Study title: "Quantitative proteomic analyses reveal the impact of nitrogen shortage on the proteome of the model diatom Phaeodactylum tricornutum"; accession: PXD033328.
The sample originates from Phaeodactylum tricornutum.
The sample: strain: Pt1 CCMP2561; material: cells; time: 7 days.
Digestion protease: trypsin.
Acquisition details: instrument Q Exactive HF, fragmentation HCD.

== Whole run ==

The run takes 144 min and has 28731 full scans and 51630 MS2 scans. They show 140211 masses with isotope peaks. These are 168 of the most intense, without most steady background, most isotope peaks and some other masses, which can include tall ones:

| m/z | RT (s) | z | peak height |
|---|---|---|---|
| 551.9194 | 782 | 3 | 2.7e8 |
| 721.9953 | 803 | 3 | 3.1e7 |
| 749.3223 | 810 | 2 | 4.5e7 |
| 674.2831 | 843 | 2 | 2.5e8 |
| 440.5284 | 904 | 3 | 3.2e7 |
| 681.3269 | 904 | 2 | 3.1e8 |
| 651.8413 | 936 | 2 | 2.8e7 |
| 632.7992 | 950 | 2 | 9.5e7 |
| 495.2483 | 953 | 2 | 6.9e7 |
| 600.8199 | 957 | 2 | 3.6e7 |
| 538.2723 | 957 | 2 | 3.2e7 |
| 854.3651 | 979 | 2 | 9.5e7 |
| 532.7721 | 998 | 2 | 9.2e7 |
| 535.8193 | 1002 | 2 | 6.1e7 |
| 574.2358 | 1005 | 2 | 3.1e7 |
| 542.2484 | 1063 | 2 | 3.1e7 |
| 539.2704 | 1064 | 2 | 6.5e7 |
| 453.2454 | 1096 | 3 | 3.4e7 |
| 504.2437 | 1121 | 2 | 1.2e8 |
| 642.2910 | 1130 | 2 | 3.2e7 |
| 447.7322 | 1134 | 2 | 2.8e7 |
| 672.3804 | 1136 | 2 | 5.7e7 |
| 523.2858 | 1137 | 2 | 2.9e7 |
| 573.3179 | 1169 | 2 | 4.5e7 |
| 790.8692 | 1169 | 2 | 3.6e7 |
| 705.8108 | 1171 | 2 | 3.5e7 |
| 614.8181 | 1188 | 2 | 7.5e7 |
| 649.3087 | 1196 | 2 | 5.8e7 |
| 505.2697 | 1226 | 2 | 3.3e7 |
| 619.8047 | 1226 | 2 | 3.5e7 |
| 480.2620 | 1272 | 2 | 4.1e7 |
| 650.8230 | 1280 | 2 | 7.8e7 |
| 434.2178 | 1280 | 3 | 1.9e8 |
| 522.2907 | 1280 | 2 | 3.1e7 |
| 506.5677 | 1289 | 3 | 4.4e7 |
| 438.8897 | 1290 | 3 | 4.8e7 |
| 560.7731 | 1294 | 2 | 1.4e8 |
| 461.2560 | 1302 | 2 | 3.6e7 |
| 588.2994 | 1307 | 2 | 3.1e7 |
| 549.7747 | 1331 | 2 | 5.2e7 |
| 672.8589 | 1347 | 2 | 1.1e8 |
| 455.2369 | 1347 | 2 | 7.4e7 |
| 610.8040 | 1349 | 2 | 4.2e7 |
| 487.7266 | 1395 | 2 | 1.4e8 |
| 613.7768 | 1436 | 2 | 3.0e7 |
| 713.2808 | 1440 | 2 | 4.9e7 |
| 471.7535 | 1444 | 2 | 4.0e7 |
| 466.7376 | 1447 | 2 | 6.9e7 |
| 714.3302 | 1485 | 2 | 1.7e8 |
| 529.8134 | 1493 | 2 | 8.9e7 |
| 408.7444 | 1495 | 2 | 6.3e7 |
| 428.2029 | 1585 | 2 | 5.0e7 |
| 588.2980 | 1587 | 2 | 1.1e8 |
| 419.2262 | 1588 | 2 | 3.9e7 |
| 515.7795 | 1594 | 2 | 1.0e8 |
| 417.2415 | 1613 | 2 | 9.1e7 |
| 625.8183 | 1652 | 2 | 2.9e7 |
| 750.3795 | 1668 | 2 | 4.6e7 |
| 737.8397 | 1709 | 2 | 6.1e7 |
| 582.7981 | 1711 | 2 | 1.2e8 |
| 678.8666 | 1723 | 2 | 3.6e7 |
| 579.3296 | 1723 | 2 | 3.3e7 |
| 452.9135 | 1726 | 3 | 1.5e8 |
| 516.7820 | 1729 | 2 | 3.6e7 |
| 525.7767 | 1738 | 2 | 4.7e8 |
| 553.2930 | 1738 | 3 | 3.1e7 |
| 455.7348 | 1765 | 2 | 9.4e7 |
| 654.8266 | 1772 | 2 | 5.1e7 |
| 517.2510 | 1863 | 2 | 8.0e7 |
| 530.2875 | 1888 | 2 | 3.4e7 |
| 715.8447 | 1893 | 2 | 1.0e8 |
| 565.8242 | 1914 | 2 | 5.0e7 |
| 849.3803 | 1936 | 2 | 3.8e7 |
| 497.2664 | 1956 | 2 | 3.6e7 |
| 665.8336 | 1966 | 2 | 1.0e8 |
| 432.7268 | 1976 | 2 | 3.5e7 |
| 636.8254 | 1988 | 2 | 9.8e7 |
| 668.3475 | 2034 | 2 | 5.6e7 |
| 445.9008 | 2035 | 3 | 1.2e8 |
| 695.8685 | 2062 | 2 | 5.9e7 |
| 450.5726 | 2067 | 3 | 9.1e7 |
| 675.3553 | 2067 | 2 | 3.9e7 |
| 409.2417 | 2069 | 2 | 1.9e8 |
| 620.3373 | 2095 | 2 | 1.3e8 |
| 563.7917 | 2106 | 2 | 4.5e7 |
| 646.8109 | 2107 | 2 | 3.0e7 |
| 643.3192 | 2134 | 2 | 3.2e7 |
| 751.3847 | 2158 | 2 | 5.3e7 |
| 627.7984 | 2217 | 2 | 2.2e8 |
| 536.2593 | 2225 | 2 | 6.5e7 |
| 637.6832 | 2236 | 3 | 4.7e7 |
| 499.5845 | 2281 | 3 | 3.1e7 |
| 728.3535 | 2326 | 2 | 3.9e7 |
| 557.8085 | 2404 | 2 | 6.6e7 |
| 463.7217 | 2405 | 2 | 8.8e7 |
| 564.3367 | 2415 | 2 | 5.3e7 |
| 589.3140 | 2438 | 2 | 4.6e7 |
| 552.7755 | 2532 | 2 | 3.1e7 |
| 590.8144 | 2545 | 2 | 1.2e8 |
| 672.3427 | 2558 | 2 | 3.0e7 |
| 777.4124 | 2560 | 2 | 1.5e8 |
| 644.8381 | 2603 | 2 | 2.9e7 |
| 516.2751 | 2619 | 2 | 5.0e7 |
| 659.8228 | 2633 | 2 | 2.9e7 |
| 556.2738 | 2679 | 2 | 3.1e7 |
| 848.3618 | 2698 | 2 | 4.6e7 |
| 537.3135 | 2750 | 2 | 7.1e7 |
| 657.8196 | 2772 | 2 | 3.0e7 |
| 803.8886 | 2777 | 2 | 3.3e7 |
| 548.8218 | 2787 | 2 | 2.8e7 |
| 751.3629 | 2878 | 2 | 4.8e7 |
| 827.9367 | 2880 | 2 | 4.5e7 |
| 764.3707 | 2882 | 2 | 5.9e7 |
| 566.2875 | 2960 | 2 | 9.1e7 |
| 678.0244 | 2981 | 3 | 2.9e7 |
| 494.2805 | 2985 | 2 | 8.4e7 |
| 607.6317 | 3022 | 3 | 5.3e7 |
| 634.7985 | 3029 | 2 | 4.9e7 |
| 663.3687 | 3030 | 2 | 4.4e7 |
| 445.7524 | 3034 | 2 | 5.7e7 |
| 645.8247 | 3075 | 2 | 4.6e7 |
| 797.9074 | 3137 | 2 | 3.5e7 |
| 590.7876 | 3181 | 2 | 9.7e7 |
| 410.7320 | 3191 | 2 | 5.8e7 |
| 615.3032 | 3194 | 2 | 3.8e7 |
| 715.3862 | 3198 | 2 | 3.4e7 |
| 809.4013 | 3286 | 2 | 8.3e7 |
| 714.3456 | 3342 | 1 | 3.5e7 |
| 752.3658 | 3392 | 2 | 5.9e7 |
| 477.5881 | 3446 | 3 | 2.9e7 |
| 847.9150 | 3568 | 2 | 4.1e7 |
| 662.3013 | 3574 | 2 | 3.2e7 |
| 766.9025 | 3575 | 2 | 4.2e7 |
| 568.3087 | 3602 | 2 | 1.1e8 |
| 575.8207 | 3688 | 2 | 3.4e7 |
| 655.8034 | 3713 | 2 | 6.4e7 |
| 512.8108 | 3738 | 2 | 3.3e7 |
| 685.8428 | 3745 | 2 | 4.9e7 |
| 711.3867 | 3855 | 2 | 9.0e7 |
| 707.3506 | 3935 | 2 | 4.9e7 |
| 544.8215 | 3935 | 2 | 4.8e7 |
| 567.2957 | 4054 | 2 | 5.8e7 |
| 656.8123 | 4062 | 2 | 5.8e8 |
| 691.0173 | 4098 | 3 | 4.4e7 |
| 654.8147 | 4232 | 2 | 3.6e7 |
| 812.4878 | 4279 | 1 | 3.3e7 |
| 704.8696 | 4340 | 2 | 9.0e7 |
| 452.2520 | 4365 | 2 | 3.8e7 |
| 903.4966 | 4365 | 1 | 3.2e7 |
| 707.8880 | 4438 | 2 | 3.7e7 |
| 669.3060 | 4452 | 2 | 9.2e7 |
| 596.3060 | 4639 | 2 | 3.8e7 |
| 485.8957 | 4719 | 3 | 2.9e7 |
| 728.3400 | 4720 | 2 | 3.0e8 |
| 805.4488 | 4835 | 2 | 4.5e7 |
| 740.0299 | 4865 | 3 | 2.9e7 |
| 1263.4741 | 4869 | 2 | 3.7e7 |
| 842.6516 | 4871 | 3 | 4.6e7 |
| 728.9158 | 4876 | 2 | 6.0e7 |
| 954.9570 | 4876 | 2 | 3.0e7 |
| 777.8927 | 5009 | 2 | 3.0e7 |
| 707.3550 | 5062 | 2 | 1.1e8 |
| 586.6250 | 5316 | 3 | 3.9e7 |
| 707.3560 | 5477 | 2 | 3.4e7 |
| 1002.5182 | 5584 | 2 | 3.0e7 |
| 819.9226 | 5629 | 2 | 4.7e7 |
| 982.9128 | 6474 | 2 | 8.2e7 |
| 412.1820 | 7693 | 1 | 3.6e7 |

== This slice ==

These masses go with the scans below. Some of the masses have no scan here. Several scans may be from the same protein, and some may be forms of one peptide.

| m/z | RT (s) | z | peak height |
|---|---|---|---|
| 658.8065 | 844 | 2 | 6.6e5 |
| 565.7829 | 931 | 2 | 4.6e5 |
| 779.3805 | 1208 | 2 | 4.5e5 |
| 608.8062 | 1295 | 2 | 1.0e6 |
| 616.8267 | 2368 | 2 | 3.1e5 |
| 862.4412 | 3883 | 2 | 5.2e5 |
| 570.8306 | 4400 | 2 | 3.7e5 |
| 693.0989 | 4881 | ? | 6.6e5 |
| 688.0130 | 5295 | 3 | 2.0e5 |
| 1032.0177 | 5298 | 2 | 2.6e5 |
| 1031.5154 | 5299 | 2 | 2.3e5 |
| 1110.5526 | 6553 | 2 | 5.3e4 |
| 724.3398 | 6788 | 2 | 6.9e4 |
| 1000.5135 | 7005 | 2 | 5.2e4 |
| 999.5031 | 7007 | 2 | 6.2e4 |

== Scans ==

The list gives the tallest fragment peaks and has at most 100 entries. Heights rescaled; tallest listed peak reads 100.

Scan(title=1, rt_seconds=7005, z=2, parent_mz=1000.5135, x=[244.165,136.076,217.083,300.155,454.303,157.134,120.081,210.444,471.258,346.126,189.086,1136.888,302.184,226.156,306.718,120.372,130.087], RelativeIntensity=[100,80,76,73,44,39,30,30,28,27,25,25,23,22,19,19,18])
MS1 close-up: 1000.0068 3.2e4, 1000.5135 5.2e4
Ion assignments:
ion	m/z
imm F	120.081
y1-NH3+	130.087
imm Y	136.076
a2+	157.134
y2-H2O+	226.156
y2+	244.165
b3+	300.155
y4+	454.303
internal LPYP	471.258
Top hit: ALDAYNDFFNLPYPLPK at M+2
P(correct): 55%
Other contenders: anything else (45%)
Protein: Aminopeptidase (PHATRDRAFT_29758, B7G824), if the peptide is right

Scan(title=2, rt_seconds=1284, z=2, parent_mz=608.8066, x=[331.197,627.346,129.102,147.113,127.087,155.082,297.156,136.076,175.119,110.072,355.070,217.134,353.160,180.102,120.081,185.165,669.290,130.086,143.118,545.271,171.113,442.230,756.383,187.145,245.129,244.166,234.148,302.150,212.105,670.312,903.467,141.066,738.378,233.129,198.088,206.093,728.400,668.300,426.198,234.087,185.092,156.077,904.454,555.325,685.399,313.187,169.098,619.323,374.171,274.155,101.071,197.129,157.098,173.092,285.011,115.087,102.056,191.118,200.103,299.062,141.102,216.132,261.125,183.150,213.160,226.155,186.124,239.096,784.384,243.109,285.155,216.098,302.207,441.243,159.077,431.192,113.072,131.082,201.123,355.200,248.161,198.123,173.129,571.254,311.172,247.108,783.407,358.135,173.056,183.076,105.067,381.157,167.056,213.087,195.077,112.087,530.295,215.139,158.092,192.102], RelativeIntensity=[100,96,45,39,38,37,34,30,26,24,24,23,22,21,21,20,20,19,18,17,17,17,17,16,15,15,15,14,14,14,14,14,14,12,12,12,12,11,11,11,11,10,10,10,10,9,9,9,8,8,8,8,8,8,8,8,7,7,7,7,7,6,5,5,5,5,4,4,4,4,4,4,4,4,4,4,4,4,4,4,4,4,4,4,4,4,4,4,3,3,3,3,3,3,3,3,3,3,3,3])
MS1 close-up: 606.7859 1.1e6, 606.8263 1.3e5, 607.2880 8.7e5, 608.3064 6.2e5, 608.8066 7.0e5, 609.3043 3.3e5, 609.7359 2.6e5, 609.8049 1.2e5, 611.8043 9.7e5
Ion assignments:
ion	m/z
imm Q	101.071
imm E	102.056
imm F	120.081
y1-H2O+	129.102
y1-NH3+	130.086
a2+	131.082
b2-H2O+	141.066
y1+	147.113
b2+	159.077
b3-H2O+	198.088
b3+	216.098
y2-H2O+	216.132
y2+	234.148
internal PAQ	297.156
internal GPF	302.150
y3-H2O+	313.187
y3+	331.197
internal PFE	374.171
internal EPAQ	426.198
internal GPFE	431.192
y4-H2O+	441.243
y4-NH3+	442.230
y5+	530.295
b6-H2O+	571.254
y6+	627.346
b7-H2O+	668.300
y7-H2O+	738.378
y7+	756.383
y8+	903.467
Top hit: GTGPFEPAQPSK at M+1
P(correct): 99%
Protein: Uncharacterized protein (PHATRDRAFT_37572, B7G356)

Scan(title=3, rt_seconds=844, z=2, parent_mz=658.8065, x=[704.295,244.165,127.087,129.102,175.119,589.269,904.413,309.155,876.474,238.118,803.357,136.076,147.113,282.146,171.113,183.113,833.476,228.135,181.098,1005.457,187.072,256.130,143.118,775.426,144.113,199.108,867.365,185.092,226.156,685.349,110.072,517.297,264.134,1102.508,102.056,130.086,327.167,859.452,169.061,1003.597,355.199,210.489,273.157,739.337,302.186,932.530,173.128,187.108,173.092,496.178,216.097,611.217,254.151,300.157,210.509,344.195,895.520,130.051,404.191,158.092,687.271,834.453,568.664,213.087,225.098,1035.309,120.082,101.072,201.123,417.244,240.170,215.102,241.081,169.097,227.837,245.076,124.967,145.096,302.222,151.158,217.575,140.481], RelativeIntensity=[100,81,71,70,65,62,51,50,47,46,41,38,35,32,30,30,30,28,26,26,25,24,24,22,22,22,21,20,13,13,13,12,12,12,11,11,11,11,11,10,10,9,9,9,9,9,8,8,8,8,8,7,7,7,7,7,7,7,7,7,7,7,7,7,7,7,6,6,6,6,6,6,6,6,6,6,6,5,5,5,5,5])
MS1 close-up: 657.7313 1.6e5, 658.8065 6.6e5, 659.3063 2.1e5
Ion assignments:
ion	m/z
imm Q	101.072
y1-NH3+	158.092
y1+	175.119
a2+	187.108
b2+	215.102
internal PTT-H2O	282.146
internal PTT	300.157
y4+	404.191
y6+	589.269
y7-NH3+	687.271
y7+	704.295
y8+	803.357
y9+	904.413
y10+	1005.457
y11+	1102.508
Top hit: VDPTTVN(deam)GQGGDR
P(correct): 99%
Protein: peptide-methionine (S)-S-oxide reductase (PTTT1_LOCUS8420, A0A8J9S1A9)

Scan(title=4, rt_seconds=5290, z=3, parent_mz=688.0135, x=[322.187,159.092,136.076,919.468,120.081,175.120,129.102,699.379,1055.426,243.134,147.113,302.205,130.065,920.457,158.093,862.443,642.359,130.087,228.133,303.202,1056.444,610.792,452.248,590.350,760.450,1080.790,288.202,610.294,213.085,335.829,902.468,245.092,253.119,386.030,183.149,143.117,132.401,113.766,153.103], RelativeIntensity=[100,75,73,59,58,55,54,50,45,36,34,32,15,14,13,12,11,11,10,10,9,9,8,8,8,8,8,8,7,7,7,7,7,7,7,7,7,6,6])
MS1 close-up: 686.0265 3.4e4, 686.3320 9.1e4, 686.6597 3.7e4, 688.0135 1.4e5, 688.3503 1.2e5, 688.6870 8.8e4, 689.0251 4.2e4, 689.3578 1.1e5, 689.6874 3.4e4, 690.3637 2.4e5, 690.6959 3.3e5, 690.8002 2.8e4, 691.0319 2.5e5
Ion assignments:
ion	m/z
imm Y	136.076
y1-NH3+	158.093
imm W	159.092
y1+	175.120
b2+	228.133
internal IE	243.134
y2+	288.202
y5+	642.359
y6+	699.379
y7+	862.443
y8+	919.468
Top hit: VQGSIEETWLGYGPEQLR
P(correct): 90%
Protein: Uncharacterized protein (PHATRDRAFT_37572, B7G356)

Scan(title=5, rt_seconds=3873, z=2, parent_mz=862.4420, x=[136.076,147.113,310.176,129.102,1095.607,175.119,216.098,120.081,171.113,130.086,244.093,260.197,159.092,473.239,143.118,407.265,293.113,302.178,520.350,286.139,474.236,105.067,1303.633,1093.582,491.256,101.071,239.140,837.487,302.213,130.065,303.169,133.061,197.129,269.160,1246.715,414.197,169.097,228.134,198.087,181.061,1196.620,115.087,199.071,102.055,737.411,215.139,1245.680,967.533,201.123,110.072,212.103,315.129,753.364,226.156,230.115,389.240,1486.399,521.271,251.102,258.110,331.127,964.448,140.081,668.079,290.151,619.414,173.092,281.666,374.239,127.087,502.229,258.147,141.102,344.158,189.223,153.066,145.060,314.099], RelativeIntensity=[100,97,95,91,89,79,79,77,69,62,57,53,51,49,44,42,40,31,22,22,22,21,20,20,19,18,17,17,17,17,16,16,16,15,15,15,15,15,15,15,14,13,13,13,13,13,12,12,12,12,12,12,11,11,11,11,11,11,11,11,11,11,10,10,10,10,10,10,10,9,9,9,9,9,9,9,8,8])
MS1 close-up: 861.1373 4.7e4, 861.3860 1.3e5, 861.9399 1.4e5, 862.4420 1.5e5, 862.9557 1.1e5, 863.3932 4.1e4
Ion assignments:
ion	m/z
imm Q	101.071
imm E	102.055
imm F	120.081
y1-H2O+	129.102
y1-NH3+	130.086
a2+	143.118
y1+	147.113
b2+	171.113
a3+	258.147
y2+	260.197
b3+	286.139
internal ADQ	315.129
internal QSQ	344.158
y3+	407.265
b4+	414.197
y4+	520.350
y5+	619.414
y7+	837.487
y11-CH4SO+	1245.680
Top hit: VADQSQQEAM(ox)VLFLK at M+1
P(correct): 99%
Protein: Uncharacterized protein (PHATRDRAFT_37572, B7G356)

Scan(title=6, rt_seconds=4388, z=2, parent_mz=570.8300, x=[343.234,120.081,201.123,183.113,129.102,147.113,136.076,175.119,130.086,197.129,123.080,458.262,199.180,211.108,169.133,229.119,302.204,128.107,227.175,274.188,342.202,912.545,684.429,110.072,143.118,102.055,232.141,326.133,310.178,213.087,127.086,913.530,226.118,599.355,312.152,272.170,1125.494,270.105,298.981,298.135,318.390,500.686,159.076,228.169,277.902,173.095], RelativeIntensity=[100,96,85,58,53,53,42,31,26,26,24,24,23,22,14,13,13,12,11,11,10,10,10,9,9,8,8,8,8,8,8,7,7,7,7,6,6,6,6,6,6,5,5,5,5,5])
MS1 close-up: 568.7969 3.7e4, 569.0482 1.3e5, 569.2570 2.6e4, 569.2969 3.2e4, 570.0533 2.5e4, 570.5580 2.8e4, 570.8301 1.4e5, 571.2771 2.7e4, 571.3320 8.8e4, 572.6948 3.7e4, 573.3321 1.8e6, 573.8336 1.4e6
Ion assignments:
ion	m/z
a1+	102.055
y1-H2O+	129.102
y1-NH3+	130.086
y1+	147.113
a2+	201.123
b2-H2O+	211.108
y2-H2O+	228.169
b2+	229.119
b3-H2O+	326.133
internal DLL	342.202
y3+	343.234
y4+	458.262
y6+	684.429
y8+	912.545
Top hit: EVDLLIDPVK
P(correct): 99%
Protein: Aminopeptidase (PHATRDRAFT_29758, B7G824)

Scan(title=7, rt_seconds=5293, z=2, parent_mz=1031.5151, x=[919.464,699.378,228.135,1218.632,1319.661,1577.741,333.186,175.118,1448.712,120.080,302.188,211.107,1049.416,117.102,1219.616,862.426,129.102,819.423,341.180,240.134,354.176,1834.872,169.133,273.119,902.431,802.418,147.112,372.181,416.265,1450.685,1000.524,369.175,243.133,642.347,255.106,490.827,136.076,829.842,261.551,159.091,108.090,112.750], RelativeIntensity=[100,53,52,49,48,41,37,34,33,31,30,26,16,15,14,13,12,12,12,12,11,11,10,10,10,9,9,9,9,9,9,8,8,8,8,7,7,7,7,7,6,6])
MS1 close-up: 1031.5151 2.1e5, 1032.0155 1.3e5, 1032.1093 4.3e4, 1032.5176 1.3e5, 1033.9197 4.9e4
Same neutral mass as scan 4, at another charge and at about the same time. Shared peaks include that scan's b2+, y1+, y5+, y6+, y7+ and y8+.
Ion assignments:
ion	m/z
imm Y	136.076
imm W	159.091
y1+	175.118
b2-NH3+	211.107
b2+	228.135
internal IE	243.133
internal QGS-H2O	255.106
internal QGS	273.119
b4-H2O+	354.176
b4+	372.181
y3+	416.265
y5+	642.347
y6+	699.378
y7+	862.426
y8-NH3+	902.431
y8+	919.464
y10+	1218.632
y11+	1319.661
y12+	1448.712
y13+	1577.741
y16+	1834.872
Top hit: VQGSIEETWLGYGPEQLR
P(correct): 99%
Protein: Uncharacterized protein (PHATRDRAFT_37572, B7G356)

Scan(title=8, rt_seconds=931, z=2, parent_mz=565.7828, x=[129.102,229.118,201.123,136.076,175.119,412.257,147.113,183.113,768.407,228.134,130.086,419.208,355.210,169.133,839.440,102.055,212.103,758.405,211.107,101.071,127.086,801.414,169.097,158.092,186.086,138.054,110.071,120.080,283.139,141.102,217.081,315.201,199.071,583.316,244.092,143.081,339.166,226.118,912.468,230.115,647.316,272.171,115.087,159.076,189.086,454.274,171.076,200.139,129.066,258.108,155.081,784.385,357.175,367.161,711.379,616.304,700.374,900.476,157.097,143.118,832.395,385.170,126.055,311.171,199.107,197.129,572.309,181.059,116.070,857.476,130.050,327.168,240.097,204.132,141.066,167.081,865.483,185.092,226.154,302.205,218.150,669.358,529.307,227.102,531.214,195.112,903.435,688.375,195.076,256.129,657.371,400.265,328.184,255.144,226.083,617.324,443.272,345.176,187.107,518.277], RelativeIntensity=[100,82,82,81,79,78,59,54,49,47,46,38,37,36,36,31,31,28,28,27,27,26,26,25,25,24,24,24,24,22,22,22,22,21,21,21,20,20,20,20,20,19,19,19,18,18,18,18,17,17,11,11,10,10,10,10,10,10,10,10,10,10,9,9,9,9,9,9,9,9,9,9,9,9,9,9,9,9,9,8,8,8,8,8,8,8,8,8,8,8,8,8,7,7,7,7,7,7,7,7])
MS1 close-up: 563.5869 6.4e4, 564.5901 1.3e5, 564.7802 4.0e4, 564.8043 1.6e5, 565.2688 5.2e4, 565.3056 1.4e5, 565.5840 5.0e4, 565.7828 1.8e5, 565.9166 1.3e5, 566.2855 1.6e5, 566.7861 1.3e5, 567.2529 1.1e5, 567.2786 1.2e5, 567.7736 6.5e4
Ion assignments:
ion	m/z
imm Q	101.071
imm E	102.055
y1-NH3+	158.092
y1+	175.119
a2+	200.139
b2-NH3+	211.107
b2+	228.134
b4-NH3+	339.166
y3-CH4SO+	355.210
y3+	419.208
y4-CH4SO+	454.274
y4+	518.277
y5-CH4SO+	583.316
y5+	647.316
y6-CH4SO+	711.379
y7+	832.395
y8-CH4SO+	839.440
y8+	903.435
Top hit: LNAGQEVPM(ox)R
P(correct): 90%
Protein: Aminopeptidase (PHATRDRAFT_29758, B7G824)

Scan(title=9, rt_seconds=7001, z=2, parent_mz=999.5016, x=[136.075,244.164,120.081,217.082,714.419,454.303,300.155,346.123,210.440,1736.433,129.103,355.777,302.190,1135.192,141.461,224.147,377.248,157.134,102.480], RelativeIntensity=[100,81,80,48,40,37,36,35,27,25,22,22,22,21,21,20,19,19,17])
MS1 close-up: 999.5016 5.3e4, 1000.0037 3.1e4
Ion assignments:
ion	m/z
imm F	120.081
y1-H2O+	129.103
imm Y	136.075
a2+	157.134
y2+	244.164
b3+	300.155
y4+	454.303
y6+	714.419
Top hit: ALDAYNDFFNLPYPLPK
P(correct): 90%
Protein: Aminopeptidase (PHATRDRAFT_29758, B7G824)

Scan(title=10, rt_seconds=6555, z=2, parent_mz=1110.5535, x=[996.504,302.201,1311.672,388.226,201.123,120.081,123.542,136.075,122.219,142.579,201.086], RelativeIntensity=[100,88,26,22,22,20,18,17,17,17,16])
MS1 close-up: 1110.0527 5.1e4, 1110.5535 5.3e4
Ion assignments:
ion	m/z
imm F	120.081
b2+	201.086
internal SL	201.123
y3+	388.226
y9+	996.504
y12+	1311.672
Top hit: EAVFFNSLSDLPPLADDNVR at M+1
P(correct): 60%
Other contenders: anything else (40%)
Protein: Uncharacterized protein (PHATRDRAFT_37572, B7G356), if the peptide is right

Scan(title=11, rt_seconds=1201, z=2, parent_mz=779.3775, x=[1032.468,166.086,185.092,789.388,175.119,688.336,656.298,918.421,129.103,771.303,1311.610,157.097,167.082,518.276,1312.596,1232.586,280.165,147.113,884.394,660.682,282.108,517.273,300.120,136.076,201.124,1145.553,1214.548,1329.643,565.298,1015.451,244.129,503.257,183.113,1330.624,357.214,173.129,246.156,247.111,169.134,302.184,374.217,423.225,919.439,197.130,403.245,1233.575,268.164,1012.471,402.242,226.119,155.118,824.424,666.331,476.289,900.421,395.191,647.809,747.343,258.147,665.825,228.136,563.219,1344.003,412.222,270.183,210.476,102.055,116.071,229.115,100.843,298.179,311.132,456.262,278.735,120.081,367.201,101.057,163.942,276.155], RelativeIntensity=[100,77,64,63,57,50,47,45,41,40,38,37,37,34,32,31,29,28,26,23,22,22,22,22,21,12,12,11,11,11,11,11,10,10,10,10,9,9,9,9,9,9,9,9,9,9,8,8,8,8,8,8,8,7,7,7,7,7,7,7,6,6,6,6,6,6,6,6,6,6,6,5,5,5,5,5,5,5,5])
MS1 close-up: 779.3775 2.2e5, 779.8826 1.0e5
Ion assignments:
ion	m/z
imm E	102.055
y1+	175.119
a2+	201.124
b2+	229.115
y2+	246.156
internal DPS-H2O	282.108
a3+	298.179
internal DPS	300.120
y3+	374.217
y7++	395.191
internal PSIN	412.222
y4+	503.257
y6+	688.336
y7+	789.388
y8-H2O+	900.421
y8+	918.421
y9-NH3+	1015.451
y9+	1032.468
y10+	1145.553
y11+	1232.586
y12-H2O+	1311.610
b12+	1312.596
y12+	1329.643
Top hit: LDPSINETGQEQAR
P(correct): 99%
Protein: Uncharacterized protein (PHATRDRAFT_37572, B7G356)

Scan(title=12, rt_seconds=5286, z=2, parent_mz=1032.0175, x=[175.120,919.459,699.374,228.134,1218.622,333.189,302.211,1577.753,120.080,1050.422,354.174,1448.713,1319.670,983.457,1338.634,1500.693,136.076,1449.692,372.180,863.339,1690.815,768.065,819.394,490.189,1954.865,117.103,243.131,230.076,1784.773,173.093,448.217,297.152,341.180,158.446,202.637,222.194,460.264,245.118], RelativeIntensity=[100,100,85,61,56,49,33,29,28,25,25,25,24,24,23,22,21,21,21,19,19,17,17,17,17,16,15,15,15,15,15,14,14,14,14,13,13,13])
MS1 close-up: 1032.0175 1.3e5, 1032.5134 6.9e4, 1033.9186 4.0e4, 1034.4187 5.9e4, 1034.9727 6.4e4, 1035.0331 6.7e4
Ion assignments:
ion	m/z
imm Y	136.076
y1+	175.120
b2+	228.134
internal IE	243.131
b4-H2O+	354.174
y6+	699.374
y8+	919.459
y10+	1218.622
y11+	1319.670
y12+	1448.713
b14-NH3+	1500.693
y13+	1577.753
Top hit: VQGSIEETWLGYGPEQLR at M+1
P(correct): 99%
Protein: Uncharacterized protein (PHATRDRAFT_37572, B7G356)

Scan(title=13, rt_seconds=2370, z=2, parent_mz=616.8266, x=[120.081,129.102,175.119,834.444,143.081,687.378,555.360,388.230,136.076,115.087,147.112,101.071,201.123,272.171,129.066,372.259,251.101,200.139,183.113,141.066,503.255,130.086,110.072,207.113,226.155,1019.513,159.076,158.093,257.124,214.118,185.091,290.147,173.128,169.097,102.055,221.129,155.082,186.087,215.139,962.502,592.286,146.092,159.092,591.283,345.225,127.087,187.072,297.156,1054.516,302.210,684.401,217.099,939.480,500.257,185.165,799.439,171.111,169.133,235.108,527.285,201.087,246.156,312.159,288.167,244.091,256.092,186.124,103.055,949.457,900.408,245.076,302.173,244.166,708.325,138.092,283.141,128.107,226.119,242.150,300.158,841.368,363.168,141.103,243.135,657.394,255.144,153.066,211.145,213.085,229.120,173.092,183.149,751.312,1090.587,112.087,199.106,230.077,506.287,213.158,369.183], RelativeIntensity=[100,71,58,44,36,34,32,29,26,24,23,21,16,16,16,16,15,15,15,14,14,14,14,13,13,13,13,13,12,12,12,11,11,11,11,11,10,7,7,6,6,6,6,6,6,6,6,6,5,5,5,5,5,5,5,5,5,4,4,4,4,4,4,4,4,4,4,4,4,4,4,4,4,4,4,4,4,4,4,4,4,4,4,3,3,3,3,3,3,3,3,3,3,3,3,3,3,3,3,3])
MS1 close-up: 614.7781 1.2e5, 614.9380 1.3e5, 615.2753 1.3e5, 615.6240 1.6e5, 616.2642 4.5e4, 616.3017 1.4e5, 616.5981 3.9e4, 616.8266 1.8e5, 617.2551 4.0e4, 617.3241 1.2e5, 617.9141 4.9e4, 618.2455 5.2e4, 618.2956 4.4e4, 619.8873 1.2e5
Ion assignments:
ion	m/z
imm Q	101.071
imm R-NH3	112.087
a2+	115.087
imm F	120.081
b2+	143.081
y1-NH3+	158.093
y1+	175.119
a3+	186.124
b3+	214.118
y2+	246.156
internal AGQ	257.124
y6-NH3++	300.158
y4+	388.230
y5+	503.255
y7+	687.378
y8+	834.444
y9+	962.502
Top hit: AAAGQFALDAAAR
P(correct): 90%
Protein: Aminopeptidase (PHATRDRAFT_29758, B7G824)

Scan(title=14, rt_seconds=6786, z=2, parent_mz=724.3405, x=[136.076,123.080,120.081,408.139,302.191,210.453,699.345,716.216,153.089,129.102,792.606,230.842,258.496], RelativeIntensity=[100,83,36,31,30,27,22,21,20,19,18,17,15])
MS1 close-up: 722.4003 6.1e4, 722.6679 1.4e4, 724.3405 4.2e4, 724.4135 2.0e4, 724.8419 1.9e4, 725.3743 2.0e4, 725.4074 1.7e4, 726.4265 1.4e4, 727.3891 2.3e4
Ion assignments:
ion	m/z
imm F	120.081
imm Y	136.076
b3+	408.139
y5+	699.345
Top hit: YEDLLDTFFER
P(correct): 60%
Other contenders: anything else (40%)
Protein: peptide-methionine (S)-S-oxide reductase (PTTT1_LOCUS8420, A0A8J9S1A9), if the peptide is right

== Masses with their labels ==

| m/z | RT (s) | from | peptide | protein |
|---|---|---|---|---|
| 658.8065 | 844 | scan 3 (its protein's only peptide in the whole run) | VDPTTVN(deam)GQGGDR | peptide-methionine (S)-S-oxide reductase (A0A8J9S1A9) (rests on one peptide) |
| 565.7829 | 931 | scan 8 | LNAGQEVPM(ox)R | Aminopeptidase (B7G824) |
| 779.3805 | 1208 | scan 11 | LDPSINETGQEQAR | Uncharacterized protein (B7G356) |
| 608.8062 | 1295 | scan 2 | GTGPFEPAQPSK at M+1 | Uncharacterized protein (B7G356) |
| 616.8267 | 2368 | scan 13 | AAAGQFALDAAAR | Aminopeptidase (B7G824) |
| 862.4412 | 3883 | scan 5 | VADQSQQEAM(ox)VLFLK at M+1 | Uncharacterized protein (B7G356) |
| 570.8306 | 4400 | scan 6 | EVDLLIDPVK | Aminopeptidase (B7G824) |
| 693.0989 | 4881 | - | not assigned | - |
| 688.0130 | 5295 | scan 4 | VQGSIEETWLGYGPEQLR | Uncharacterized protein (B7G356) |
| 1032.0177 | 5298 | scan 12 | VQGSIEETWLGYGPEQLR at M+1 | Uncharacterized protein (B7G356) |
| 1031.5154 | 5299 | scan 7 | VQGSIEETWLGYGPEQLR | Uncharacterized protein (B7G356) |
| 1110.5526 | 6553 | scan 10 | EAVFFNSLSDLPPLADDNVR at M+1 (uncertain) | Uncharacterized protein (B7G356), if the peptide is right |
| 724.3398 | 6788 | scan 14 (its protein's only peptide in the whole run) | YEDLLDTFFER (uncertain) | peptide-methionine (S)-S-oxide reductase (A0A8J9S1A9), if the peptide is right (rests on one peptide) |
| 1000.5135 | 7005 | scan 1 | ALDAYNDFFNLPYPLPK at M+2 (uncertain) | Aminopeptidase (B7G824), if the peptide is right |
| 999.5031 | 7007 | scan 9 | ALDAYNDFFNLPYPLPK | Aminopeptidase (B7G824) |

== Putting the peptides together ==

- Scans 2, 4, 5, 7, 11 and 12: 4 peptides of Uncharacterized protein (PHATRDRAFT_37572, B7G356). These scans cover residues 134-147, 435-449, 461-478 and 608-619 of its 977 residues. Scan 10 may belong here too.
- Scans 6, 8, 9 and 13: 4 peptides of Aminopeptidase (PHATRDRAFT_29758, B7G824). These scans cover residues 246-275, 299-308 and 553-562 of its 895 residues. Scan 1 may belong here too.